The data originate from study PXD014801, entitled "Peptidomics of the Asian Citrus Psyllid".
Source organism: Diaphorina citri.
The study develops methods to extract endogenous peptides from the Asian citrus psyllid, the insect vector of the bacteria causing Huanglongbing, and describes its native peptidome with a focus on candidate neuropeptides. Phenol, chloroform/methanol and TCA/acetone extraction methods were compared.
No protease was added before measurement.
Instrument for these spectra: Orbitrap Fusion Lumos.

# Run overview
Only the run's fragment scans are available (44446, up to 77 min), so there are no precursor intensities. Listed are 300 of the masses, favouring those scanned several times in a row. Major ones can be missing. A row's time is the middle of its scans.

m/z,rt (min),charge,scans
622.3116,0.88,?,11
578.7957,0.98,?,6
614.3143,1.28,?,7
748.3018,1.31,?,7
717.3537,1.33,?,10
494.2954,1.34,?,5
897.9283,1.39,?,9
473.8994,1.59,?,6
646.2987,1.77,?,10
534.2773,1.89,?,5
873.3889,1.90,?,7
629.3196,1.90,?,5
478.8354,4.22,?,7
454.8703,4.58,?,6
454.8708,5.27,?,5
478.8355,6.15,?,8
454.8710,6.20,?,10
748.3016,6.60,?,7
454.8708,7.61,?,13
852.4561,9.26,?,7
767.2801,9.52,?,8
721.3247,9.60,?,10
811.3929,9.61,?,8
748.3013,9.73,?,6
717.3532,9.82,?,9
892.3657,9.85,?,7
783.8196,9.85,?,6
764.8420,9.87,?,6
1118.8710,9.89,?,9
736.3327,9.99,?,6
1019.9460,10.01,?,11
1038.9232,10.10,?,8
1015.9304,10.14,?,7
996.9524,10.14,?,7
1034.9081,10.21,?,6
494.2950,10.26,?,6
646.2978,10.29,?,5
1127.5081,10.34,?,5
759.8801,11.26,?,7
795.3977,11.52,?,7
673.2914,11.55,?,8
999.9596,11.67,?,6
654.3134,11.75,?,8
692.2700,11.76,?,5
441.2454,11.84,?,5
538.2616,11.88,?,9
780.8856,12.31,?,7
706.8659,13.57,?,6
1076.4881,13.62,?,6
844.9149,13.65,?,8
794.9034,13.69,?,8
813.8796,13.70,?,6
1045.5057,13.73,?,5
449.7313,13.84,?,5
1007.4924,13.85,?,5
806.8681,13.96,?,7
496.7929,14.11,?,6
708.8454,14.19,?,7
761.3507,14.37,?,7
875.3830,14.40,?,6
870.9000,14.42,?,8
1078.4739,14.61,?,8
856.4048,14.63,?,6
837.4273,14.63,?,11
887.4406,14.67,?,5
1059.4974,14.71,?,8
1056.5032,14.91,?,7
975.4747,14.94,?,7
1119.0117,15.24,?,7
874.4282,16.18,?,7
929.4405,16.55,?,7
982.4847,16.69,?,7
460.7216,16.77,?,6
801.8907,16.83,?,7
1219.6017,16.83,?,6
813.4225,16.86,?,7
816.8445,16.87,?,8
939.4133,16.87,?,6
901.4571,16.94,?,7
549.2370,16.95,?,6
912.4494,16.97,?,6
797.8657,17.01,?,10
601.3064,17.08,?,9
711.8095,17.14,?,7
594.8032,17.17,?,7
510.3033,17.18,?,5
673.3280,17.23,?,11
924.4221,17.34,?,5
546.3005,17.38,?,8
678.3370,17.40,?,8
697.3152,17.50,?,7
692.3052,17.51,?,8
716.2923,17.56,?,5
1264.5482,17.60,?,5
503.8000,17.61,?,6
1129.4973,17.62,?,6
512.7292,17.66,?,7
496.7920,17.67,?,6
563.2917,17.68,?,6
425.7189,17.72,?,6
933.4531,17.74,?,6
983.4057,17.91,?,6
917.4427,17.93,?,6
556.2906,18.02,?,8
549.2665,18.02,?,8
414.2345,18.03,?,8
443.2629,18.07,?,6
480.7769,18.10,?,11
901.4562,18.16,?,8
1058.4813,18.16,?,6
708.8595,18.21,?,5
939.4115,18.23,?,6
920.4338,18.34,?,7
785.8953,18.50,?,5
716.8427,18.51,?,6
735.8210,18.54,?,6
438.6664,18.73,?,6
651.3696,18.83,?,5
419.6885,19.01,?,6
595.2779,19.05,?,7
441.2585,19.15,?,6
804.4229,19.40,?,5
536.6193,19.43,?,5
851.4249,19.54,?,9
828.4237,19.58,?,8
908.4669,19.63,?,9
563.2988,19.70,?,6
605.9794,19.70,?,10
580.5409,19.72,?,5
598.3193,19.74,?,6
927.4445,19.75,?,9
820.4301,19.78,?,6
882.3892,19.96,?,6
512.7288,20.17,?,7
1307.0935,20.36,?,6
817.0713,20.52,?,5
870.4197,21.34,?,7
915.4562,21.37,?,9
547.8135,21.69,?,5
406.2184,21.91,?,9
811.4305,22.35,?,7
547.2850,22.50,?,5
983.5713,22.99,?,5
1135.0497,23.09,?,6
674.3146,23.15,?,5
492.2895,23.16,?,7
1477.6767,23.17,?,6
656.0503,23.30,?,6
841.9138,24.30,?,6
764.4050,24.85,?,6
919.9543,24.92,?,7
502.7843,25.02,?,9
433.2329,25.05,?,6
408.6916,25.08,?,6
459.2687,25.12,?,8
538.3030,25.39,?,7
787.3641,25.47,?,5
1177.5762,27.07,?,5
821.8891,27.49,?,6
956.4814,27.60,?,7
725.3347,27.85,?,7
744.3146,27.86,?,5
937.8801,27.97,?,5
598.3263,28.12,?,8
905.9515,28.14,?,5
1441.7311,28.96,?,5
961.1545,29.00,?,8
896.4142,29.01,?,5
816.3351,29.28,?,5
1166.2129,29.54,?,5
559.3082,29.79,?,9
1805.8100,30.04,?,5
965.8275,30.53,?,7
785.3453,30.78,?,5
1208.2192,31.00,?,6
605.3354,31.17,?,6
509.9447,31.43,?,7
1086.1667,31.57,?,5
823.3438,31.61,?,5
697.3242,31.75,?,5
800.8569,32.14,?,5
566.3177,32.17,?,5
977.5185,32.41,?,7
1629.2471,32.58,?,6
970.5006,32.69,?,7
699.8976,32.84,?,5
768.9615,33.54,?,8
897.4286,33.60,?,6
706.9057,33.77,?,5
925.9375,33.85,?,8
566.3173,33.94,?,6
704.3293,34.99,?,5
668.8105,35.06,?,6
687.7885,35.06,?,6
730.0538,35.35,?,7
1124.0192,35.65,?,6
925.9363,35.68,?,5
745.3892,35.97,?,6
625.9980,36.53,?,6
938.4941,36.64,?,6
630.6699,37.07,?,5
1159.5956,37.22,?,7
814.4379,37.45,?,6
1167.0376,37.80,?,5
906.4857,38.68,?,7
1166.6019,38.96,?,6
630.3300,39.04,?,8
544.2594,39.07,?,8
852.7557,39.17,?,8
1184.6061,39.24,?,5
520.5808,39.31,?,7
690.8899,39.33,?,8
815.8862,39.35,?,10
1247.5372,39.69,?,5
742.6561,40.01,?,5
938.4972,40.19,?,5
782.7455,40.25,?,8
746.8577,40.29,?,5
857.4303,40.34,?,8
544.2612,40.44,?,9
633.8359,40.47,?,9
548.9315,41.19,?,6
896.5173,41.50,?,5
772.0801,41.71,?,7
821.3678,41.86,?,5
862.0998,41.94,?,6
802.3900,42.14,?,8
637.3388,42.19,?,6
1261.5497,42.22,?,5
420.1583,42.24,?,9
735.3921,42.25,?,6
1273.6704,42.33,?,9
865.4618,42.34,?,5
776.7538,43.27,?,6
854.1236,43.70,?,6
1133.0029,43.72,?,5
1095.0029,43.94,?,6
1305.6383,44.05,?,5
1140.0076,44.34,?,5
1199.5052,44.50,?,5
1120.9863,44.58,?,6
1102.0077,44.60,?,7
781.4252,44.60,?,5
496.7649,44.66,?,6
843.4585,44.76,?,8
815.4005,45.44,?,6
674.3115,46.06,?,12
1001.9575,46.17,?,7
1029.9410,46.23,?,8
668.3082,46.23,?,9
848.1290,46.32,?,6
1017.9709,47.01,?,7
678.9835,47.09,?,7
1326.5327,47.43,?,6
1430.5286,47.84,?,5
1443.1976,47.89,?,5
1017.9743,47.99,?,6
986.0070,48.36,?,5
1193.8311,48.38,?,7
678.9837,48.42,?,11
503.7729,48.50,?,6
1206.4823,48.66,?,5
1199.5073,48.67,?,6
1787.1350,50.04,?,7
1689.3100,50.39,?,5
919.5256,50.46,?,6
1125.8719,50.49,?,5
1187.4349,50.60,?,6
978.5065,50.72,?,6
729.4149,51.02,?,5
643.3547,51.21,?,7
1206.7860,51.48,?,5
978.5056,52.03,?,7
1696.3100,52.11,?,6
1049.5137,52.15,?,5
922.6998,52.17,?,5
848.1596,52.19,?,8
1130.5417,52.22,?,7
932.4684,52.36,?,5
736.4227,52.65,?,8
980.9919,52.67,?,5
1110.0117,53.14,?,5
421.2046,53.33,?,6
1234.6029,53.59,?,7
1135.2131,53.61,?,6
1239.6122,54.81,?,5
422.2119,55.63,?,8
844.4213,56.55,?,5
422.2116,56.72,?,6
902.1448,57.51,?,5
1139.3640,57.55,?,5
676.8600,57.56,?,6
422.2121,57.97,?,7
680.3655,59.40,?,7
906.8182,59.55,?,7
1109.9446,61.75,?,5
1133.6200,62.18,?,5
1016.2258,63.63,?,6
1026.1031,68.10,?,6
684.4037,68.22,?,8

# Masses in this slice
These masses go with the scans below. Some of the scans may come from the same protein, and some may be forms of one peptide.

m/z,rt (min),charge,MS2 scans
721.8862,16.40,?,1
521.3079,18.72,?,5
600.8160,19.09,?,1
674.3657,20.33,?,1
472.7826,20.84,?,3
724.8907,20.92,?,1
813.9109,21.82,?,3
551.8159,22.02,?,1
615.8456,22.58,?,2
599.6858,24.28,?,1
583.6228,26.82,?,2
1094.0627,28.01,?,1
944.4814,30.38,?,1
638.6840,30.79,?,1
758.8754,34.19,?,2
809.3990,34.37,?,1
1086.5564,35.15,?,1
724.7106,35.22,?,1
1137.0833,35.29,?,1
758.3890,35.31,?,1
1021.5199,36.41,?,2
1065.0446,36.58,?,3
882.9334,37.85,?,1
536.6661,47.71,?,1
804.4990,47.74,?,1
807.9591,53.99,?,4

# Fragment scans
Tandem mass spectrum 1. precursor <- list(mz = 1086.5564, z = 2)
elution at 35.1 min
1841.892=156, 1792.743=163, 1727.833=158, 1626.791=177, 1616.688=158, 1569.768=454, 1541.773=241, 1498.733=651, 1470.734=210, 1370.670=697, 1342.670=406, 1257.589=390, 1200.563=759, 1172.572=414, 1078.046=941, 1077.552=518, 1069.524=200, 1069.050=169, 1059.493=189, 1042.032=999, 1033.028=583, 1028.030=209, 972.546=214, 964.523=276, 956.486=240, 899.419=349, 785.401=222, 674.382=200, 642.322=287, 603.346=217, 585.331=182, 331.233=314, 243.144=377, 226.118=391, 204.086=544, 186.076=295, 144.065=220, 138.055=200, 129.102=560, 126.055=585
Peaks accounted for: 331.233: y3 | 603.346: y6 | 674.382: y7 | 972.546: y10 | 964.523: y19²⁺ | 642.322: b5 | 899.419: b8 | 1200.563: b11 | 1257.589: b12 | 1370.670: b13 | 1498.733: b14 | 1569.768: b15 | 1626.791: b16 | 1727.833: b17 | 1841.892: b18 | 1042.032: b20²⁺ | 585.331: y6-H2O | 1033.028: b20-H2O²⁺ | 1172.572: a11 | 1342.670: a13 | 1470.734: a14 | 1541.773: a15 | 1077.552: parent-H2O²⁺ | 1078.046: parent-NH3²⁺ | 243.144: int. NK
Candidate: EDQLRAGEGMIGLQAGTNKLA
Estimated confidence: high
Source protein: LOW QUALITY PROTEIN: muscle-specific protein 20-like (LOC103519993, A0A3Q0JF18)

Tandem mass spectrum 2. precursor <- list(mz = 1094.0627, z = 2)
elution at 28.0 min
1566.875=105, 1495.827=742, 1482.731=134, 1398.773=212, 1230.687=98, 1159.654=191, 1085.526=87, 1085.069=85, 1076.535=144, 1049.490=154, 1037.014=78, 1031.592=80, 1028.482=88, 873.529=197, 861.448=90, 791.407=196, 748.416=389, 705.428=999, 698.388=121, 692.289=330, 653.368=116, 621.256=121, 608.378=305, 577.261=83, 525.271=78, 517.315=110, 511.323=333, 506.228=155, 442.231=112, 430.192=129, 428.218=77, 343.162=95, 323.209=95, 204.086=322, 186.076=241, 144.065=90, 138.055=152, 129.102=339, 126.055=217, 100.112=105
Peaks accounted for: 511.323: y5 | 608.378: y6 | 705.428: y7 | 873.529: y9 | 1031.592: y11 | 1159.654: y13 | 1230.687: y14 | 1398.773: y16 | 1495.827: y17 | 748.416: y17²⁺ | 1566.875: y18 | 506.228: b4 | 621.256: b5 | 692.289: b6 | 1028.482: b10 | 1085.069: parent-H2O²⁺ | 1085.526: parent-NH3²⁺ | 323.209: int. PPK | 430.192: int. KDDA | 517.315: int. PPPPK
Candidate: DFKDDAPPAAGASAPAPPPPKVA
Estimated confidence: high
Source protein: Dihydrolipoamide acetyltransferase component of pyruvate dehydrogenase complex (LOC103512808, A0A3Q0J0I9)

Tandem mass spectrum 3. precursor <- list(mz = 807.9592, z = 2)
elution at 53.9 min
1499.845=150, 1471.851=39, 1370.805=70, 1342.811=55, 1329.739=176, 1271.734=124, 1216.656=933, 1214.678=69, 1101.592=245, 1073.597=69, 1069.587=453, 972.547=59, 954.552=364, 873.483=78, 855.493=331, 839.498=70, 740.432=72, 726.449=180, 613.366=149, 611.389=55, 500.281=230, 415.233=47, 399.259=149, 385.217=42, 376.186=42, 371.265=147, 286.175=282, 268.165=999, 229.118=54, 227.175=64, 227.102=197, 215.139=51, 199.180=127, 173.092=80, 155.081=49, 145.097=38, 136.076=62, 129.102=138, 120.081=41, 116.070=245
Peaks accounted for: 116.070: y1 | 500.281: y4 | 613.366: y5 | 726.449: y6 | 855.493: y7 | 954.552: y8 | 1069.587: y9 | 1216.656: y10 | 1329.739: y11 | 173.092: b2 | 286.175: b3 | 399.259: b4 | 1271.734: b11 | 1370.805: b12 | 1499.845: b13 | 227.102: y2-H2O | 155.081: b2-H2O | 268.165: b3-H2O | 145.097: a2 | 371.265: a4 | 1342.811: a12 | 1471.851: a13 | 199.180: int. LI-CO | 215.139: int. TL | 227.175: int. LI | 229.118: int. VE | 376.186: int. IFD | 385.217: int. RVE | 120.081: F immonium
Candidate: ATLIFDVELLRVEP
Estimated confidence: high
Source protein: peptidylprolyl isomerase (Q0PXV5)

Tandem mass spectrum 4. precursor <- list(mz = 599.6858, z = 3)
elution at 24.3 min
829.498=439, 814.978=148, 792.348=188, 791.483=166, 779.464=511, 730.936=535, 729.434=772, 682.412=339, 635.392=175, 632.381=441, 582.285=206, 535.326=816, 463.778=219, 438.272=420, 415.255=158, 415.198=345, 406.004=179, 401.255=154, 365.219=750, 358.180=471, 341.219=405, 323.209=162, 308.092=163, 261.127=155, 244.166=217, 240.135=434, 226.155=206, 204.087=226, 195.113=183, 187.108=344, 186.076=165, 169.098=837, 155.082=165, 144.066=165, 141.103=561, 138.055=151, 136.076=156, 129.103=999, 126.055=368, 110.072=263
Peaks accounted for: 244.166: y2 | 341.219: y3 | 438.272: y4 | 535.326: y5 | 632.381: y6 | 729.434: y7 | 365.219: y7²⁺ | 682.412: y14²⁺ | 730.936: y15²⁺ | 779.464: y16²⁺ | 814.978: y17²⁺ | 169.098: b2 | 240.135: b3 | 463.778: b10²⁺ | 129.103: y1-H2O | 226.155: y2-H2O | 323.209: y3-H2O | 141.103: a2 | 195.113: int. PP
Candidate: APAPPPPKVAAAPPPPPPK
Estimated confidence: high
Source protein: Dihydrolipoamide acetyltransferase component of pyruvate dehydrogenase complex (LOC103512808, A0A3Q0J0I9)

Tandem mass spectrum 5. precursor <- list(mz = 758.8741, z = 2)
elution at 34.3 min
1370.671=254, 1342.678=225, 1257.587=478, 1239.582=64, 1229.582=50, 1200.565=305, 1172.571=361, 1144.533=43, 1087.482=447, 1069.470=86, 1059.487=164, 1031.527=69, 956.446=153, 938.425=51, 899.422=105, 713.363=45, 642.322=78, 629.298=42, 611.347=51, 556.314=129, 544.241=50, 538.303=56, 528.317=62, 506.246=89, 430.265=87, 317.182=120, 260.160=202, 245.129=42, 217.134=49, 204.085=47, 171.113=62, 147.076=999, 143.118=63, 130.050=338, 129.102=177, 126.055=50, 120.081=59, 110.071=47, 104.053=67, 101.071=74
Against scan 1, the neutral mass is about 655.36 Da lighter. Shared peaks include that scan's b5, b8, b11, b12 and b13. Moved by the same mass: scan 1's y10 to 317.182 (y3 here).
Peaks accounted for: 147.076: y1 | 260.160: y2 | 317.182: y3 | 430.265: y4 | 1031.527: y10 | 642.322: b5 | 713.363: b6 | 899.422: b8 | 956.446: b9 | 1087.482: b10 | 544.241: b10²⁺ | 1200.565: b11 | 1257.587: b12 | 629.298: b12²⁺ | 1370.671: b13 | 130.050: y1-NH3 | 938.425: b9-H2O | 1069.470: b10-H2O | 1239.582: b12-H2O | 1059.487: a10 | 1172.571: a11 | 1342.678: a13 | 143.118: int. IG-CO | 171.113: int. IG | 101.071: Q immonium | 104.053: M immonium
Candidate: EDQLRAGEGMIGLQ
Estimated confidence: high
Source protein: LOW QUALITY PROTEIN: muscle-specific protein 20-like (LOC103519993, A0A3Q0JF18)

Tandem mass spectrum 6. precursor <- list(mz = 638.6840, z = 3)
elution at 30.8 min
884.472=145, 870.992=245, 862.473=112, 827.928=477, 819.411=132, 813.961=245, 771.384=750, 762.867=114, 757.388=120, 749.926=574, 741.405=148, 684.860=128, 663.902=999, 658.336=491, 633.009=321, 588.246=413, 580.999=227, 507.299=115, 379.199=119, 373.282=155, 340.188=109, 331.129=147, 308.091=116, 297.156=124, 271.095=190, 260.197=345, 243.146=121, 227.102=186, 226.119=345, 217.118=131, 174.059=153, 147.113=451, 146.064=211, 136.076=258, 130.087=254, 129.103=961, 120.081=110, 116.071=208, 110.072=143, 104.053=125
Peaks accounted for: 147.113: y1 | 260.197: y2 | 373.282: y3 | 663.902: y11²⁺ | 749.926: y13²⁺ | 870.992: y15²⁺ | 580.999: y15³⁺ | 174.059: b1 | 588.246: b5 | 658.336: b11²⁺ | 771.384: b13²⁺ | 827.928: b14²⁺ | 884.472: b15²⁺ | 129.103: y1-H2O | 130.087: y1-NH3 | 741.405: y13-NH3²⁺ | 862.473: y15-NH3²⁺ | 762.867: b13-NH3²⁺ | 819.411: b14-NH3²⁺ | 146.064: a1 | 633.009: parent-NH3³⁺ | 227.102: int. PE | 243.146: int. NK | 340.188: int. PEL | 104.053: M immonium
Candidate: (ac)-MNKGDKRVVMNPELLK
Estimated confidence: high
Source protein: Transcription factor BTF3 (LOC103507363, A0A1S3CXX8)

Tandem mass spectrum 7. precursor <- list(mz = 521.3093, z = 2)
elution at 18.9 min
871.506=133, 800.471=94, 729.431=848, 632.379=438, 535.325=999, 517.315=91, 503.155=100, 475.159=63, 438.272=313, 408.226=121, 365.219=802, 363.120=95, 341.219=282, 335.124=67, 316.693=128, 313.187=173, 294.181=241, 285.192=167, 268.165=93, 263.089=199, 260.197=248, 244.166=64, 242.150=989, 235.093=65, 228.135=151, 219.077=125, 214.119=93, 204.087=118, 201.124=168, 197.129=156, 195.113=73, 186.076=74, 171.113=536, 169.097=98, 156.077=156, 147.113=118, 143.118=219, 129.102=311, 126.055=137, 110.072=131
Relative to scan 4, this peptide measures about 755.43 Da lighter. Recurring here: that scan's y2, y3, y4, y5, y6, y7 and y7²⁺.
Peaks accounted for: 147.113: y1 | 244.166: y2 | 341.219: y3 | 438.272: y4 | 535.325: y5 | 268.165: y5²⁺ | 632.379: y6 | 316.693: y6²⁺ | 729.431: y7 | 365.219: y7²⁺ | 800.471: y8 | 871.506: y9 | 171.113: b2 | 242.150: b3 | 313.187: b4 | 129.102: y1-H2O | 143.118: a2 | 285.192: a4 | 169.097: int. AP | 195.113: int. PP | 214.119: int. AAA
Candidate: VAAAPPPPPPK
Estimated confidence: high
Source protein: Dihydrolipoamide acetyltransferase component of pyruvate dehydrogenase complex (LOC103512808, A0A3Q0J0I9)

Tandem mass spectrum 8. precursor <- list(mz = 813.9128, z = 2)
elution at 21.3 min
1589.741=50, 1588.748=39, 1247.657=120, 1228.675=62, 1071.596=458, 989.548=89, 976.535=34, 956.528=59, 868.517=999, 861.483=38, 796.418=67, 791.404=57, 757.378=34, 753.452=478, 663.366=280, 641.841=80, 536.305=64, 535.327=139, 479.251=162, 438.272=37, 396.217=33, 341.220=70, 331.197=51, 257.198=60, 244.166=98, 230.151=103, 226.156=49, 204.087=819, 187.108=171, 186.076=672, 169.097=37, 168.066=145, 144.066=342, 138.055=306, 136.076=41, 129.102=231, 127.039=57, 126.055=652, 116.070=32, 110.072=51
Peaks accounted for: 244.166: y2 | 341.220: y3 | 438.272: y4 | 535.327: y5 | 861.483: y9 | 989.548: y11 | 1228.675: y14 | 663.366: y15²⁺ | 129.102: y1-H2O | 226.156: y2-H2O
Candidate: DDAPPAAGASAPAPPPPK
Estimated confidence: fairly high
Source protein: Dihydrolipoamide acetyltransferase component of pyruvate dehydrogenase complex (LOC103512808, A0A3Q0J0I9)

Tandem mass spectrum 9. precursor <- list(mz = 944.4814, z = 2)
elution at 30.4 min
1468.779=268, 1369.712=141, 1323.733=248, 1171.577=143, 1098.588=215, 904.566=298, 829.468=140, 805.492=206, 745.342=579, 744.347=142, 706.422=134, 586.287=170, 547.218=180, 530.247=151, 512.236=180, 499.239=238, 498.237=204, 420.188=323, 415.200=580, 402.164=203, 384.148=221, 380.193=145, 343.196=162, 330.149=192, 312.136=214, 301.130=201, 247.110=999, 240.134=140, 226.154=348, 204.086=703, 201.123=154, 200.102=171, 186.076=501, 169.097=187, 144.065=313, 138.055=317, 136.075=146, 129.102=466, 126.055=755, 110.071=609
Peaks accounted for: 420.188: y3 | 1098.588: y10 | 1323.733: y12 | 402.164: b4 | 1171.577: b11 | 586.287: b11²⁺ | 1369.712: b13 | 1468.779: b14 | 384.148: b4-H2O | 547.218: b5-H2O | 110.071: H immonium | 136.075: Y immonium
Candidate: DGQTYPKPGQVVVVHYT
Estimated confidence: fairly high
Source protein: peptidylprolyl isomerase (Q0PXV5)

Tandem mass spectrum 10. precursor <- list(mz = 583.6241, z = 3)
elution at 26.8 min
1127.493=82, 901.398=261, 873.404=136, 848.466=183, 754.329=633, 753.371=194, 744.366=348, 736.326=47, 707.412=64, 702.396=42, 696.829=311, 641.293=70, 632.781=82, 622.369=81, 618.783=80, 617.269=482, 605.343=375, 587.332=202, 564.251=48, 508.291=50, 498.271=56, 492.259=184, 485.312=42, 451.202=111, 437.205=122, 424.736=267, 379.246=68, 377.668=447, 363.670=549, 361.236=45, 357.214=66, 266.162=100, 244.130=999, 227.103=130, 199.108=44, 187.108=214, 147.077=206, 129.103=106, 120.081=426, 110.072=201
Peaks accounted for: 147.077: y1 | 244.130: y2 | 357.214: y3 | 485.312: y4 | 622.369: y5 | 848.466: y7 | 424.736: y7²⁺ | 498.271: y8²⁺ | 617.269: b5 | 754.329: b6 | 377.668: b6²⁺ | 901.398: b7 | 451.202: b7²⁺ | 1127.493: b9 | 564.251: b9²⁺ | 632.781: b10²⁺ | 696.829: b11²⁺ | 753.371: b12²⁺ | 227.103: y2-NH3 | 605.343: y5-NH3 | 744.366: b12-H2O²⁺ | 873.404: a7 | 266.162: int. HK | 379.246: int. HKL | 492.259: int. PEHK | 508.291: int. EHKL | 702.396: int. PEHKLP | 110.072: H immonium | 120.081: F immonium
Candidate: (pyro)-QSRFDHFPEHKLPQ
Estimated confidence: high
Source protein: Magnesium-dependent phosphatase 1-like isoform X1 (LOC103515172, A0A1S4EIW7)

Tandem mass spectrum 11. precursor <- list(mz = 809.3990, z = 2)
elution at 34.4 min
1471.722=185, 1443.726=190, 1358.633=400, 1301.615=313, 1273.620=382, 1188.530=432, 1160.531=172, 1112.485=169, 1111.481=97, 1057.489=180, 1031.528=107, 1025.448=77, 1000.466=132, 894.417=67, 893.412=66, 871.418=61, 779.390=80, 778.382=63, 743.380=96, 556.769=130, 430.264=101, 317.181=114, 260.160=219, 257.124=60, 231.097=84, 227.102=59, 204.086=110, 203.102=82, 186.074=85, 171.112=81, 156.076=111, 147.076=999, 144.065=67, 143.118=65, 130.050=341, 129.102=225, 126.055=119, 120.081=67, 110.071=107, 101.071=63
Against scan 5, the neutral mass is about 101.05 Da heavier. The peaks in common include scan 5's y1, y2, y3, y4 and y10. Moved by the same mass: scan 5's b8 to 1000.466 (b9 here), b9 to 1057.489 (b10 here), b10 to 1188.530 (b11 here), b11 to 1301.615 (b12 here), b12 to 1358.633 (b13 here).
Peaks accounted for: 147.076: y1 | 260.160: y2 | 317.181: y3 | 430.264: y4 | 1031.528: y10 | 231.097: b2 | 871.418: b8 | 1000.466: b9 | 1057.489: b10 | 1188.530: b11 | 1301.615: b12 | 1358.633: b13 | 1471.722: b14 | 130.050: y1-NH3 | 203.102: a2 | 1160.531: a11 | 1273.620: a12 | 1443.726: a14 | 143.118: int. IG-CO | 171.112: int. IG | 101.071: Q immonium
Candidate: TEDQLRAGEGMIGLQ
Estimated confidence: high
Source protein: LOW QUALITY PROTEIN: muscle-specific protein 20-like (LOC103519993, A0A3Q0JF18)

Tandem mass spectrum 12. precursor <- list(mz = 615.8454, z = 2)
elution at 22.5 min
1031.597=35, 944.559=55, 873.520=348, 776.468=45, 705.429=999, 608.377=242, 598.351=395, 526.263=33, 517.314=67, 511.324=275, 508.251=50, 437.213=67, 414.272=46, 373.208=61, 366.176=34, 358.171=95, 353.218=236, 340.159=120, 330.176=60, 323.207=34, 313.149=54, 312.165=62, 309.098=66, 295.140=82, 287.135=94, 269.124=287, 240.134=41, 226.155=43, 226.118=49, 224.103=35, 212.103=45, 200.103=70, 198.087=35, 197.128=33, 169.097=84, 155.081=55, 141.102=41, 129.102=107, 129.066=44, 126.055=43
Against scan 2, the neutral mass is about 956.43 Da lighter. Shared peaks include that scan's y5, y6, y7, y9 and y11.
Peaks accounted for: 414.272: y4 | 511.324: y5 | 608.377: y6 | 705.429: y7 | 353.218: y7²⁺ | 776.468: y8 | 873.520: y9 | 944.559: y10 | 1031.597: y11 | 129.066: b2 | 200.103: b3 | 287.135: b4 | 358.171: b5 | 526.263: b7 | 269.124: b4-H2O | 340.159: b5-H2O | 437.213: b6-H2O | 508.251: b7-H2O | 330.176: a5 | 141.102: int. AP-CO | 169.097: int. AP | 226.155: int. PK | 240.134: int. APA | 323.207: int. PPK | 517.314: int. PPPPK
Candidate: AGASAPAPPPPKVA
Estimated confidence: high
Source protein: Dihydrolipoamide acetyltransferase component of pyruvate dehydrogenase complex (LOC103512808, A0A3Q0J0I9)

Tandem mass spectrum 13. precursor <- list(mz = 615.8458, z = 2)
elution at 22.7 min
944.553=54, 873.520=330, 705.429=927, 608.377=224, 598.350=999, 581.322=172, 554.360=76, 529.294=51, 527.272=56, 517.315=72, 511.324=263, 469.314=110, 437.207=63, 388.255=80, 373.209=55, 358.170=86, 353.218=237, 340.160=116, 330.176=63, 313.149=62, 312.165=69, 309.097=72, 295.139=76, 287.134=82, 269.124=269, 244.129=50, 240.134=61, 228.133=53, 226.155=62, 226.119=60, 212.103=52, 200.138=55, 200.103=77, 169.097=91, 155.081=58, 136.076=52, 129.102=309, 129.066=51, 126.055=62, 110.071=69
Same precursor as scan 12 and at about the same time. Recurring here: scan 12's b4, b5, y5, y6, y7, y7²⁺, y9 and y10.
Peaks accounted for: 511.324: y5 | 608.377: y6 | 705.429: y7 | 353.218: y7²⁺ | 873.520: y9 | 944.553: y10 | 129.066: b2 | 200.103: b3 | 287.134: b4 | 358.170: b5 | 269.124: b4-H2O | 340.160: b5-H2O | 330.176: a5 | 169.097: int. AP | 226.155: int. PK | 240.134: int. APA | 517.315: int. PPPPK
Candidate: AGASAPAPPPPKVA
Estimated confidence: high
Source protein: Dihydrolipoamide acetyltransferase component of pyruvate dehydrogenase complex (LOC103512808, A0A3Q0J0I9)

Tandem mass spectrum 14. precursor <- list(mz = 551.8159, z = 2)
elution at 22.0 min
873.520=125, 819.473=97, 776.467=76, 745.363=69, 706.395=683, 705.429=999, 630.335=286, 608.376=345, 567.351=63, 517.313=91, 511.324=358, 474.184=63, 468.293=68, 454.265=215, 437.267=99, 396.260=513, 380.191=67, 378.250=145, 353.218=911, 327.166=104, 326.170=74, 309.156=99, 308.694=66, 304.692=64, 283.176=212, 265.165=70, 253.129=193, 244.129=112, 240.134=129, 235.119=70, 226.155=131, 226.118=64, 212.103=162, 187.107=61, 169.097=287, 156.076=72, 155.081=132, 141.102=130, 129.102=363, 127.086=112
Relative to scan 12, the neutral mass is about 128.06 Da lighter. The peaks in common include scan 12's y5, y6, y7, y7²⁺, y8 and y9.
Peaks accounted for: 511.324: y5 | 608.376: y6 | 304.692: y6²⁺ | 705.429: y7 | 353.218: y7²⁺ | 776.467: y8 | 873.520: y9 | 437.267: y9²⁺ | 327.166: b4 | 396.260: y4-H2O | 212.103: b3-H2O | 309.156: b4-H2O | 380.191: b5-H2O | 141.102: int. AP-CO | 169.097: int. AP | 226.155: int. PK | 240.134: int. APA | 517.313: int. PPPPK
Candidate: ASAPAPPPPKVA
Estimated confidence: fairly high
Source protein: Dihydrolipoamide acetyltransferase component of pyruvate dehydrogenase complex (LOC103512808, A0A3Q0J0I9)

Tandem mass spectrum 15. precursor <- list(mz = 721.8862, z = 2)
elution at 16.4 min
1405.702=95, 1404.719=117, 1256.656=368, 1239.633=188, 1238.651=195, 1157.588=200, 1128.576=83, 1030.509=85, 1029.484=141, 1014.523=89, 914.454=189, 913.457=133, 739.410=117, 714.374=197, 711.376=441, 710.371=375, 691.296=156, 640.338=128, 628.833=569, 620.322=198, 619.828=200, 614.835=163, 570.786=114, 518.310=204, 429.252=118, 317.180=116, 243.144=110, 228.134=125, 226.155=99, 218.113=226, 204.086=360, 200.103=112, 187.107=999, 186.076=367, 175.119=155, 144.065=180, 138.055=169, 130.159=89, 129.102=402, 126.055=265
Peaks accounted for: 187.107: y2 | 243.144: b2 | 714.374: b7 | 1029.484: b10 | 1157.588: b11 | 1256.656: b12 | 628.833: b12²⁺ | 711.376: y7-H2O | 570.786: b11-NH3²⁺ | 1238.651: b12-H2O | 1239.633: b12-NH3 | 619.828: b12-H2O²⁺ | 620.322: b12-NH3²⁺ | 640.338: int. PVSNNK
Candidate: KNSTSPVSNNKVPA
Estimated confidence: fairly high
Source protein: Transcription factor BTF3 (LOC103507363, A0A1S3CXX8)

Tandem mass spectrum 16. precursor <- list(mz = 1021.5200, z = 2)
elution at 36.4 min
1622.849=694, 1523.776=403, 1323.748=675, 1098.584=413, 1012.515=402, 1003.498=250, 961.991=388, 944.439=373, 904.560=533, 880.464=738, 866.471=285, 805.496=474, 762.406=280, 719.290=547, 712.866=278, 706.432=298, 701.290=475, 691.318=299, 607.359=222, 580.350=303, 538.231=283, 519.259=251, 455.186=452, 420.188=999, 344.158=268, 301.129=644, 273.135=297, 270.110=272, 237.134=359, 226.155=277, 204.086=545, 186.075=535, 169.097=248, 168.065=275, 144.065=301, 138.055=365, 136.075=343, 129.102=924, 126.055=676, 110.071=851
Compared with scan 9, the neutral mass is about 154.08 Da heavier. Recurring here: scan 9's y3, y10 and y12. Moved by the same mass: that scan's b13 to 1523.776 (b15 here), b14 to 1622.849 (b16 here).
Peaks accounted for: 420.188: y3 | 519.259: y4 | 1098.584: y10 | 1323.748: y12 | 270.110: b3 | 455.186: b5 | 719.290: b7 | 944.439: b9 | 712.866: b14²⁺ | 1523.776: b15 | 762.406: b15²⁺ | 1622.849: b16 | 880.464: b17²⁺ | 961.991: b18²⁺ | 538.231: b6-H2O | 701.290: b7-H2O | 1012.515: parent-H2O²⁺ | 226.155: int. PK | 237.134: int. VH | 273.135: int. HY-CO | 301.129: int. HY | 607.359: int. PKPGQV | 110.071: H immonium | 136.075: Y immonium
Candidate: PGDGQTYPKPGQVVVVHYT
Estimated confidence: high
Source protein: peptidylprolyl isomerase (Q0PXV5)

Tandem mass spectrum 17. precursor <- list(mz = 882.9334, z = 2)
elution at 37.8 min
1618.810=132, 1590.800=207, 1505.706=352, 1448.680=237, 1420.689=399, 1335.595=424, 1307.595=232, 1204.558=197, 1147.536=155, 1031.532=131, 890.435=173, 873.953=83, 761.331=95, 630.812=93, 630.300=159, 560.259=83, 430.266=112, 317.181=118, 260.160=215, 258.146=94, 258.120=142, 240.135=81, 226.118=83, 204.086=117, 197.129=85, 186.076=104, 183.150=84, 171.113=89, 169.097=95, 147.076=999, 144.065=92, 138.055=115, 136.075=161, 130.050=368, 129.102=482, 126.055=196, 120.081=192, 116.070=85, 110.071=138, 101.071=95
Compared with scan 11, this peptide measures about 147.07 Da heavier. The peaks in common include that scan's y1, y2, y3, y4 and y10. Shifted by that mass: scan 11's b9 to 1147.536 (b10 here), b10 to 1204.558 (b11 here), b11 to 1335.595 (b12 here), b12 to 1448.680 (b13 here), b13 to 1505.706 (b14 here).
Peaks accounted for: 147.076: y1 | 260.160: y2 | 317.181: y3 | 430.266: y4 | 1031.532: y10 | 890.435: b7 | 1147.536: b10 | 1204.558: b11 | 1335.595: b12 | 1448.680: b13 | 1505.706: b14 | 130.050: y1-NH3 | 1307.595: a12 | 1420.689: a13 | 171.113: int. IG | 101.071: Q immonium | 120.081: F immonium
Candidate: FTEDQLRAGEGMIGLQ
Estimated confidence: high
Source protein: LOW QUALITY PROTEIN: muscle-specific protein 20-like (LOC103519993, A0A3Q0JF18)

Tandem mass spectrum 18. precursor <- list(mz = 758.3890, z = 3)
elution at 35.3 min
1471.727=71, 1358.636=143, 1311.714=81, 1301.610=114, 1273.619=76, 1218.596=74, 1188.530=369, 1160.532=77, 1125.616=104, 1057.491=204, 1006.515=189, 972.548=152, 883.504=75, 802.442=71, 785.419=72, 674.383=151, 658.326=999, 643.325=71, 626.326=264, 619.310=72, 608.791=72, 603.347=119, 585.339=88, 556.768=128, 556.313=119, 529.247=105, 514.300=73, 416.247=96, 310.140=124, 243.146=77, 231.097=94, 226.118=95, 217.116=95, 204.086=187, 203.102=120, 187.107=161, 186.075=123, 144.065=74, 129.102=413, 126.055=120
Relative to scan 1, this peptide measures about 101.05 Da heavier. Recurring here: scan 1's y6, y7 and y10. Shifted by that mass: scan 1's b11 to 1301.610 (b12 here), b12 to 1358.636 (b13 here), b13 to 1471.727 (b14 here).
Peaks accounted for: 603.347: y6 | 674.383: y7 | 802.442: y8 | 972.548: y10 | 231.097: b2 | 1057.491: b10 | 529.247: b10²⁺ | 1188.530: b11 | 1301.610: b12 | 1358.636: b13 | 1471.727: b14 | 585.339: y6-H2O | 785.419: y8-NH3 | 203.102: a2 | 1160.532: a11 | 1273.619: a12
Candidate: TEDQLRAGEGMIGLQAGTNKLA
Estimated confidence: fairly high
Source protein: LOW QUALITY PROTEIN: muscle-specific protein 20-like (LOC103519993, A0A3Q0JF18)

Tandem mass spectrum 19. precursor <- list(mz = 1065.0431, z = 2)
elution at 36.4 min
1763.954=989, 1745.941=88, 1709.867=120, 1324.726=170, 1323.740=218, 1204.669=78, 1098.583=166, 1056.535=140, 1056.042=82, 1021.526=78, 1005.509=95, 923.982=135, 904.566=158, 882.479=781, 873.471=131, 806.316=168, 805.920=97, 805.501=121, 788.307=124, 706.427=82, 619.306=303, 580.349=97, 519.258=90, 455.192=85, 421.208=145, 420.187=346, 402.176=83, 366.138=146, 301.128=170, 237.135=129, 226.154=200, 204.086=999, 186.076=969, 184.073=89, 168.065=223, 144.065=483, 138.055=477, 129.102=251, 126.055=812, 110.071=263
Against scan 16, this peptide measures about 87.05 Da heavier. Shared peaks include scan 16's y3, y4, y10 and y12. Moved by the same mass, divided by the ion's charge: that scan's b15²⁺ to 805.920 (b16²⁺ here), b16 to 1709.867 (b17 here), b17²⁺ to 923.982 (b18²⁺ here), b18²⁺ to 1005.509 (b19²⁺ here).
Peaks accounted for: 420.187: y3 | 519.258: y4 | 1098.583: y10 | 1323.740: y12 | 1021.526: y19²⁺ | 806.316: b8 | 805.920: b16²⁺ | 1709.867: b17 | 923.982: b18²⁺ | 1005.509: b19²⁺ | 402.176: y3-H2O | 788.307: b8-H2O | 1056.042: parent-H2O²⁺ | 1056.535: parent-NH3²⁺ | 455.192: int. PGDGQ | 580.349: int. PGQVVV | 110.071: H immonium
Candidate: SPGDGQTYPKPGQVVVVHYT
Estimated confidence: fairly high
Source protein: peptidylprolyl isomerase (Q0PXV5)

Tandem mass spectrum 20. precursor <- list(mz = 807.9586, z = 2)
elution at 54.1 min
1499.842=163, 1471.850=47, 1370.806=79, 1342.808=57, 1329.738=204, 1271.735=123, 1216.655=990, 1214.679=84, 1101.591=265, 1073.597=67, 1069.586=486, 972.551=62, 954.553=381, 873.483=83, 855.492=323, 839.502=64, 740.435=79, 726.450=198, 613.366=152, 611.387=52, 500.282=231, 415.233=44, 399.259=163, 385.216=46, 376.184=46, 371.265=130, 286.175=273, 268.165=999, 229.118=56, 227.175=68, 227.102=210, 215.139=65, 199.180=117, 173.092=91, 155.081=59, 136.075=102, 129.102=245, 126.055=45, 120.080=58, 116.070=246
Same precursor as scan 3 and at about the same time. Recurring here: that scan's y4, y5, y6, y7, y8, y9, y10 and y11.
Peaks accounted for: 116.070: y1 | 500.282: y4 | 613.366: y5 | 726.450: y6 | 855.492: y7 | 954.553: y8 | 1069.586: y9 | 1216.655: y10 | 1329.738: y11 | 173.092: b2 | 286.175: b3 | 399.259: b4 | 1271.735: b11 | 1370.806: b12 | 1499.842: b13 | 227.102: y2-H2O | 155.081: b2-H2O | 268.165: b3-H2O | 371.265: a4 | 1342.808: a12 | 1471.850: a13 | 199.180: int. LI-CO | 215.139: int. TL | 227.175: int. LI | 229.118: int. VE | 376.184: int. IFD | 385.216: int. RVE | 120.080: F immonium
Candidate: ATLIFDVELLRVEP
Estimated confidence: high
Source protein: peptidylprolyl isomerase (Q0PXV5)

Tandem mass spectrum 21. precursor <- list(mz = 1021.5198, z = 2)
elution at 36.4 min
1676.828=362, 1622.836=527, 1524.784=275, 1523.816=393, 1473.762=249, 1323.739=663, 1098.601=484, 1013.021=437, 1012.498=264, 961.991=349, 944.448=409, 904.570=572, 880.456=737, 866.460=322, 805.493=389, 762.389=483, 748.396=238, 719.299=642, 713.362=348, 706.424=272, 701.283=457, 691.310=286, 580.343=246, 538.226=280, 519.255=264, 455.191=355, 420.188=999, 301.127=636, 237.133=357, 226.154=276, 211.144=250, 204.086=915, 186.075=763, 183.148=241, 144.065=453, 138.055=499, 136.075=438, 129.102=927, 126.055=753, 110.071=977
Same precursor as scan 16 and at about the same time. Recurring here: scan 16's b15²⁺, b16, b17²⁺, b18²⁺, y3, y4, y10 and y12.
Peaks accounted for: 420.188: y3 | 519.255: y4 | 1098.601: y10 | 1323.739: y12 | 455.191: b5 | 719.299: b7 | 944.448: b9 | 762.389: b15²⁺ | 1622.836: b16 | 880.456: b17²⁺ | 961.991: b18²⁺ | 538.226: b6-H2O | 701.283: b7-H2O | 1013.021: parent-NH3²⁺ | 226.154: int. PK | 237.133: int. VH | 301.127: int. HY | 580.343: int. PGQVVV | 110.071: H immonium | 136.075: Y immonium
Candidate: PGDGQTYPKPGQVVVVHYT
Estimated confidence: fairly high
Source protein: peptidylprolyl isomerase (Q0PXV5)

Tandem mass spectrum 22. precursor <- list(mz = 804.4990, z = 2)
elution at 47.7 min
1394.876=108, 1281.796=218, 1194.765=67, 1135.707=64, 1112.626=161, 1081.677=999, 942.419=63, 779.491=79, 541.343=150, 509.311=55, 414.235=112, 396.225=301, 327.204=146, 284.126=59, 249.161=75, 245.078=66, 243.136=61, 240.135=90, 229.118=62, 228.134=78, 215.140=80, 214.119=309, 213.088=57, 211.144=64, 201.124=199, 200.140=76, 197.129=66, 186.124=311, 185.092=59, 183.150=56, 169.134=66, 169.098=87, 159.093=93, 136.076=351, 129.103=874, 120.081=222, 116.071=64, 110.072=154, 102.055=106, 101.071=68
Peaks accounted for: 1081.677: y9 | 541.343: y9²⁺ | 1194.765: y10 | 1281.796: y11 | 1394.876: y12 | 214.119: b2 | 327.204: b3 | 414.235: b4 | 396.225: b4-H2O | 509.311: b5-H2O | 186.124: a2 | 183.150: int. IP-CO | 200.140: int. NI-CO | 201.124: int. LS | 211.144: int. IP | 215.140: int. EI-CO | 228.134: int. NI | 243.136: int. EI | 102.055: E immonium
Candidate: NVLSIPNILVKEIR
Estimated confidence: fairly high
Source protein: Eukaryotic translation initiation factor 4E-binding protein 1 (LOC103506044, A0A1S3CVJ4)

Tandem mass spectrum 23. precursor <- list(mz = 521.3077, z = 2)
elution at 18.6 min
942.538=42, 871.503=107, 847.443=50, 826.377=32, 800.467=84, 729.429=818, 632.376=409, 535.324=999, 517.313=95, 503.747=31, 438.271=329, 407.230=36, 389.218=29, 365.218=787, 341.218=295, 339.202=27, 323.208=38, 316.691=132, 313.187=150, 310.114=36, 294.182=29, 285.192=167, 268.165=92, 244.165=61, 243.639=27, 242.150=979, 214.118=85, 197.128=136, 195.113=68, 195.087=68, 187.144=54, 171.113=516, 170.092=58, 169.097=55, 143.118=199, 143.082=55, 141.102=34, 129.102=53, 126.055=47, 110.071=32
The same precursor as scan 7 and at about the same time. Recurring here: that scan's y5, y5²⁺, y6, y6²⁺, y7, y7²⁺, y8 and y9.
Peaks accounted for: 244.165: y2 | 341.218: y3 | 438.271: y4 | 535.324: y5 | 268.165: y5²⁺ | 632.376: y6 | 316.691: y6²⁺ | 729.429: y7 | 365.218: y7²⁺ | 800.467: y8 | 871.503: y9 | 942.538: y10 | 171.113: b2 | 242.150: b3 | 313.187: b4 | 129.102: y1-H2O | 323.208: y3-H2O | 143.118: a2 | 285.192: a4 | 141.102: int. AP-CO | 143.082: int. AA | 169.097: int. AP | 195.113: int. PP | 214.118: int. AAA | 389.218: int. PPPP
Candidate: VAAAPPPPPPK
Estimated confidence: high
Source protein: Dihydrolipoamide acetyltransferase component of pyruvate dehydrogenase complex (LOC103512808, A0A3Q0J0I9)

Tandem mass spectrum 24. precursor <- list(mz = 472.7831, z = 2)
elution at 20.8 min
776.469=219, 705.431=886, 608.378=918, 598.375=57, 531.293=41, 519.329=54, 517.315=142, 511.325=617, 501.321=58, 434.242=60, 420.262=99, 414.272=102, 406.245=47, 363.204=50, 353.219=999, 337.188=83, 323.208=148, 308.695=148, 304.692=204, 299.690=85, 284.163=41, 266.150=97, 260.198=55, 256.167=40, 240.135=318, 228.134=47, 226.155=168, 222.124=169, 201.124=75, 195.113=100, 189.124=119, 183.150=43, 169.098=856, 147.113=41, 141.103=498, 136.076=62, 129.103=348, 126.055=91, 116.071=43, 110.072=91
Relative to scan 14, the neutral mass is about 158.07 Da lighter. Shared peaks include scan 14's y5, y6, y6²⁺, y7, y7²⁺ and y8. Shifted by that mass: that scan's b4 to 169.098 (b2 here).
Peaks accounted for: 189.124: y2 | 414.272: y4 | 511.325: y5 | 256.167: y5²⁺ | 608.378: y6 | 304.692: y6²⁺ | 705.431: y7 | 353.219: y7²⁺ | 776.469: y8 | 169.098: b2 | 240.135: b3 | 337.188: b4 | 434.242: b5 | 531.293: b6 | 222.124: b3-H2O | 141.103: a2 | 406.245: a5 | 195.113: int. PP | 226.155: int. PK | 266.150: int. PAP | 323.208: int. PPK | 363.204: int. PAPP | 420.262: int. PPPK | 517.315: int. PPPPK | 519.329: int. PPPKV
Candidate: APAPPPPKVA
Estimated confidence: high
Source protein: Dihydrolipoamide acetyltransferase component of pyruvate dehydrogenase complex (LOC103512808, A0A3Q0J0I9)

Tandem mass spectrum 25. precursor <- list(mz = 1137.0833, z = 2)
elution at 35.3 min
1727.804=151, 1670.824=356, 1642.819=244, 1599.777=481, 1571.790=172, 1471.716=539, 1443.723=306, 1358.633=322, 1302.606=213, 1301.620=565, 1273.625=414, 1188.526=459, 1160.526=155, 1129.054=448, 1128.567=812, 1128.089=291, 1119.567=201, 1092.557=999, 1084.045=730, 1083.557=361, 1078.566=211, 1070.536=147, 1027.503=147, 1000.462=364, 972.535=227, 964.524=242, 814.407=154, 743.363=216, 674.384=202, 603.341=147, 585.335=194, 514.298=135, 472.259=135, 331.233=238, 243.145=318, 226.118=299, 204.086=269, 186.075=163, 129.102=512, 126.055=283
The same neutral mass as scan 18, at another charge and at about the same time. Shared peaks include scan 18's b11, b12, b13, b14, y6, y7 and y10.
Peaks accounted for: 331.233: y3 | 603.341: y6 | 674.384: y7 | 972.535: y10 | 964.524: y19²⁺ | 743.363: b6 | 814.407: b7 | 1000.462: b9 | 1188.526: b11 | 1301.620: b12 | 1358.633: b13 | 1471.716: b14 | 1599.777: b15 | 1670.824: b16 | 1727.804: b17 | 1092.557: b21²⁺ | 585.335: y6-H2O | 1027.503: b20-NH3²⁺ | 1083.557: b21-H2O²⁺ | 1084.045: b21-NH3²⁺ | 1160.526: a11 | 1273.625: a12 | 1443.723: a14 | 1571.790: a15 | 1642.819: a16 | 1128.089: parent-H2O²⁺ | 1128.567: parent-NH3²⁺ | 243.145: int. NK
Candidate: TEDQLRAGEGMIGLQAGTNKLA
Estimated confidence: high
Source protein: LOW QUALITY PROTEIN: muscle-specific protein 20-like (LOC103519993, A0A3Q0JF18)

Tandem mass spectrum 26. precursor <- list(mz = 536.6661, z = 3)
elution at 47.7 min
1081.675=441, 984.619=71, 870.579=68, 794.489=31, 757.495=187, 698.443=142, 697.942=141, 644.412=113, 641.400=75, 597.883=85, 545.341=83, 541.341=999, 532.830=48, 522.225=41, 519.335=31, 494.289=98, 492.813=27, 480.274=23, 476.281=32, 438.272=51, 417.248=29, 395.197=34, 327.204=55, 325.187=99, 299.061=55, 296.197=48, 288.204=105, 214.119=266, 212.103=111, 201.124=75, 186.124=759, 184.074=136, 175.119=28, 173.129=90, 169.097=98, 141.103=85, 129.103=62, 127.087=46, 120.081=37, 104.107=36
The same neutral mass as scan 22, at another charge and at about the same time. The peaks in common include that scan's b2, b3, y9 and y9²⁺.
Peaks accounted for: 175.119: y1 | 288.204: y2 | 417.248: y3 | 545.341: y4 | 644.412: y5 | 757.495: y6 | 870.579: y7 | 984.619: y8 | 492.813: y8²⁺ | 1081.675: y9 | 541.341: y9²⁺ | 597.883: y10²⁺ | 641.400: y11²⁺ | 697.942: y12²⁺ | 214.119: b2 | 327.204: b3 | 532.830: y9-NH3²⁺ | 186.124: a2 | 173.129: int. LS-CO | 201.124: int. LS | 212.103: int. PN | 325.187: int. IPN | 438.272: int. IPNI | 698.443: y12²⁺ 13C
Candidate: NVLSIPNILVKEIR
Estimated confidence: high
Source protein: Eukaryotic translation initiation factor 4E-binding protein 1 (LOC103506044, A0A1S3CVJ4)

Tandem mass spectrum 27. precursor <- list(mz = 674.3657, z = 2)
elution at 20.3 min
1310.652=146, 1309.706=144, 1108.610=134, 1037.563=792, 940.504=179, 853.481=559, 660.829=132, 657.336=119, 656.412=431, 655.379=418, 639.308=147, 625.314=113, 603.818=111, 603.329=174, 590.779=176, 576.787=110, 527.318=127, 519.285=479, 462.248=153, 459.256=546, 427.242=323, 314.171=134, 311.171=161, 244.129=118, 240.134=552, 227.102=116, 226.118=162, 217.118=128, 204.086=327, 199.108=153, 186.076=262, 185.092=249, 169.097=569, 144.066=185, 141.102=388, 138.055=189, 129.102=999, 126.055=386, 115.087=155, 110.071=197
Peaks accounted for: 459.256: y4 | 655.379: y6 | 853.481: y8 | 427.242: y8²⁺ | 940.504: y9 | 1037.563: y10 | 519.285: y10²⁺ | 603.329: y12²⁺ | 240.134: b3 | 311.171: b4 | 129.102: y1-H2O | 462.248: y9-NH3²⁺ | 115.087: a2 | 141.102: int. AP-CO | 169.097: int. AP | 185.092: int. PS | 199.108: int. PT
Candidate: AAPAPSPTPVPSQK
Estimated confidence: high
Source protein: Dihydrolipoamide acetyltransferase component of pyruvate dehydrogenase complex (LOC103512808, A0A3Q0J0I9)

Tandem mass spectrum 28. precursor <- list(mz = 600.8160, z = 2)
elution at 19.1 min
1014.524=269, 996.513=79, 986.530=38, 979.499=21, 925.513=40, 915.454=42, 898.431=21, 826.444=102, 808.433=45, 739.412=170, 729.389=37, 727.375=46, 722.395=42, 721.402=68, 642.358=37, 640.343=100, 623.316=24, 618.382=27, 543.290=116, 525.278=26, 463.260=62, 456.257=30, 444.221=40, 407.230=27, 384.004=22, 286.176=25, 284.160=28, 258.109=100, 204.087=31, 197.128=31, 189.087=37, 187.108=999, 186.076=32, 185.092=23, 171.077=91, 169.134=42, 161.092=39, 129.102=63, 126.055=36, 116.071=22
Relative to scan 15, the neutral mass is about 242.14 Da lighter. The peaks in common include that scan's y2. Shifted by that mass: that scan's b11 to 915.454 (b9 here), b12 to 1014.524 (b10 here).
Peaks accounted for: 187.108: y2 | 286.176: y3 | 642.358: y6 | 729.389: y7 | 925.513: y9 | 463.260: y9²⁺ | 189.087: b2 | 915.454: b9 | 1014.524: b10 | 171.077: b2-H2O | 258.109: b3-H2O | 898.431: b9-NH3 | 996.513: b10-H2O | 161.092: a2 | 986.530: a10 | 169.134: int. PV-CO | 185.092: int. SP | 197.128: int. PV | 284.160: int. SPV | 444.221: int. SNNK | 456.257: int. NNKV | 640.343: int. PVSNNK
Candidate: STSPVSNNKVPA
Estimated confidence: high
Source protein: Transcription factor BTF3 (LOC103507363, A0A1S3CXX8)

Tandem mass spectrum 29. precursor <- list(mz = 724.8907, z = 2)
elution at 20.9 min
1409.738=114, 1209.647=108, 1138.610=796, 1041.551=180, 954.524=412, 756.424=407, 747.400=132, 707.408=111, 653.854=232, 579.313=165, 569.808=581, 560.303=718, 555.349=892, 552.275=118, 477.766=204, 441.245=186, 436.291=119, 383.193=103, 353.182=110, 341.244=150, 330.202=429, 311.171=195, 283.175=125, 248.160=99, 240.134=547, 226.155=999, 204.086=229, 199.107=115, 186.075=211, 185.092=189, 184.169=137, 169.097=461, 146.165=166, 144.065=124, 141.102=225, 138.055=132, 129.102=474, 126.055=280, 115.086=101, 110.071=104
Relative to scan 27, the neutral mass is about 101.05 Da heavier. Shared peaks include that scan's b3 and b4. Shifted by that mass, divided by the ion's charge: that scan's y4 to 560.303 (y5 here), y6 to 756.424 (y7 here), y8 to 954.524 (y9 here), y8²⁺ to 477.766 (y9²⁺ here), y9 to 1041.551 (y10 here).
Peaks accounted for: 248.160: y2 | 560.303: y5 | 756.424: y7 | 954.524: y9 | 477.766: y9²⁺ | 1041.551: y10 | 1138.610: y11 | 569.808: y11²⁺ | 1209.647: y12 | 653.854: y13²⁺ | 240.134: b3 | 311.171: b4 | 115.086: a2 | 283.175: a4 | 141.102: int. AP-CO | 169.097: int. AP | 185.092: int. PS | 199.107: int. PT | 353.182: int. PAPS | 383.193: int. PSPT | 441.245: int. PSQK | 579.313: int. PSPTPV
Candidate: AAPAPSPTPVPSQKT
Estimated confidence: high
Source protein: Dihydrolipoamide acetyltransferase component of pyruvate dehydrogenase complex (LOC103512808, A0A3Q0J0I9)

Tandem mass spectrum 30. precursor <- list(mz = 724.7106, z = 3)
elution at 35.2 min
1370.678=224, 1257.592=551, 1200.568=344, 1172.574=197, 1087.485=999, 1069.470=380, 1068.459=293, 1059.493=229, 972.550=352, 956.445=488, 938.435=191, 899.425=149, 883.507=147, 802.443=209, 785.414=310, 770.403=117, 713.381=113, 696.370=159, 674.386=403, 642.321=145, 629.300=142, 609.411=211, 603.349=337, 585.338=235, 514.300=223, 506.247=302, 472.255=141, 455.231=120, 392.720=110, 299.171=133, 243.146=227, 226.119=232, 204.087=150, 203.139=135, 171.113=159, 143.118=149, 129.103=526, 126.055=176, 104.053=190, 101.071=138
Same neutral mass as scan 1, at another charge and at about the same time. Shared peaks include scan 1's b5, b8, b11, b12, b13, y6, y7 and y10.
Peaks accounted for: 203.139: y2 | 603.349: y6 | 674.386: y7 | 802.443: y8 | 972.550: y10 | 642.321: b5 | 899.425: b8 | 956.445: b9 | 1087.485: b10 | 1200.568: b11 | 1257.592: b12 | 629.300: b12²⁺ | 1370.678: b13 | 585.338: y6-H2O | 785.414: y8-NH3 | 392.720: y8-H2O²⁺ | 938.435: b9-H2O | 1069.470: b10-H2O | 1059.493: a10 | 1172.574: a11 | 143.118: int. IG-CO | 171.113: int. IG | 243.146: int. NK | 299.171: int. GLQ | 101.071: Q immonium | 104.053: M immonium
Candidate: EDQLRAGEGMIGLQAGTNKLA
Estimated confidence: high
Source protein: LOW QUALITY PROTEIN: muscle-specific protein 20-like (LOC103519993, A0A3Q0JF18)

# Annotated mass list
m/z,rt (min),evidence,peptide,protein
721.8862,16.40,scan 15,KNSTSPVSNNKVPA,Transcription factor BTF3 (A0A1S3CXX8)
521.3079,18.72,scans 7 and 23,VAAAPPPPPPK,Dihydrolipoamide acetyltransferase component of pyruvate dehydrogenase complex (A0A3Q0J0I9)
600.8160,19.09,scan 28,STSPVSNNKVPA,Transcription factor BTF3 (A0A1S3CXX8)
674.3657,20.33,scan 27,AAPAPSPTPVPSQK,Dihydrolipoamide acetyltransferase component of pyruvate dehydrogenase complex (A0A3Q0J0I9)
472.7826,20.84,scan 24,APAPPPPKVA,Dihydrolipoamide acetyltransferase component of pyruvate dehydrogenase complex (A0A3Q0J0I9)
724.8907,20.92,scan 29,AAPAPSPTPVPSQKT,Dihydrolipoamide acetyltransferase component of pyruvate dehydrogenase complex (A0A3Q0J0I9)
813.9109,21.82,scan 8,DDAPPAAGASAPAPPPPK,Dihydrolipoamide acetyltransferase component of pyruvate dehydrogenase complex (A0A3Q0J0I9)
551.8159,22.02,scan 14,ASAPAPPPPKVA,Dihydrolipoamide acetyltransferase component of pyruvate dehydrogenase complex (A0A3Q0J0I9)
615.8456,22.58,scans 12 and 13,AGASAPAPPPPKVA,Dihydrolipoamide acetyltransferase component of pyruvate dehydrogenase complex (A0A3Q0J0I9)
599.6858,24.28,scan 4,APAPPPPKVAAAPPPPPPK,Dihydrolipoamide acetyltransferase component of pyruvate dehydrogenase complex (A0A3Q0J0I9)
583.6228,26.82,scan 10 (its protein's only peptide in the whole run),(pyro)-QSRFDHFPEHKLPQ,Magnesium-dependent phosphatase 1-like isoform X1 (A0A1S4EIW7) (rests on one peptide)
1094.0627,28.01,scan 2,DFKDDAPPAAGASAPAPPPPKVA,Dihydrolipoamide acetyltransferase component of pyruvate dehydrogenase complex (A0A3Q0J0I9)
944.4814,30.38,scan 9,DGQTYPKPGQVVVVHYT,peptidylprolyl isomerase (Q0PXV5)
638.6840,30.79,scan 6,(ac)-MNKGDKRVVMNPELLK,Transcription factor BTF3 (A0A1S3CXX8)
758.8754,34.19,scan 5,EDQLRAGEGMIGLQ,LOW QUALITY PROTEIN: muscle-specific protein 20-like (A0A3Q0JF18)
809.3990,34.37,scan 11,TEDQLRAGEGMIGLQ,LOW QUALITY PROTEIN: muscle-specific protein 20-like (A0A3Q0JF18)
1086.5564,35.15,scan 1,EDQLRAGEGMIGLQAGTNKLA,LOW QUALITY PROTEIN: muscle-specific protein 20-like (A0A3Q0JF18)
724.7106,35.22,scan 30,EDQLRAGEGMIGLQAGTNKLA,LOW QUALITY PROTEIN: muscle-specific protein 20-like (A0A3Q0JF18)
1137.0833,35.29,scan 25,TEDQLRAGEGMIGLQAGTNKLA,LOW QUALITY PROTEIN: muscle-specific protein 20-like (A0A3Q0JF18)
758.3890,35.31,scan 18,TEDQLRAGEGMIGLQAGTNKLA,LOW QUALITY PROTEIN: muscle-specific protein 20-like (A0A3Q0JF18)
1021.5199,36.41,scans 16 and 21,PGDGQTYPKPGQVVVVHYT,peptidylprolyl isomerase (Q0PXV5)
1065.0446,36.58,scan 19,SPGDGQTYPKPGQVVVVHYT,peptidylprolyl isomerase (Q0PXV5)
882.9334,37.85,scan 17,FTEDQLRAGEGMIGLQ,LOW QUALITY PROTEIN: muscle-specific protein 20-like (A0A3Q0JF18)
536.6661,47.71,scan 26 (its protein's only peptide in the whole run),NVLSIPNILVKEIR,Eukaryotic translation initiation factor 4E-binding protein 1 (A0A1S3CVJ4) (rests on one peptide)
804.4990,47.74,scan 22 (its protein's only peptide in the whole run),NVLSIPNILVKEIR,Eukaryotic translation initiation factor 4E-binding protein 1 (A0A1S3CVJ4) (rests on one peptide)
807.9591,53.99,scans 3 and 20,ATLIFDVELLRVEP,peptidylprolyl isomerase (Q0PXV5)

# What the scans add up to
- Scans 1, 5, 11, 17, 18, 25 and 30: 5 peptides of LOW QUALITY PROTEIN: muscle-specific protein 20-like (LOC103519993, A0A3Q0JF18). These scans cover residues 127-149 of its 166 residues.
- Scans 2, 4, 7, 8, 12, 13, 14, 23, 24, 27 and 29: 9 peptides of Dihydrolipoamide acetyltransferase component of pyruvate dehydrogenase complex (LOC103512808, A0A3Q0J0I9). These scans cover residues 158-204 of its 860 residues.
- Scans 3, 9, 16, 19, 20 and 21: 4 peptides of peptidylprolyl isomerase (Q0PXV5). These scans cover residues 9-28 and 96-109 of its 109 residues.
- Scans 6, 15 and 28: 3 peptides of Transcription factor BTF3 (LOC103507363, A0A1S3CXX8). These scans cover residues 1-16 and 176-189 of its 189 residues.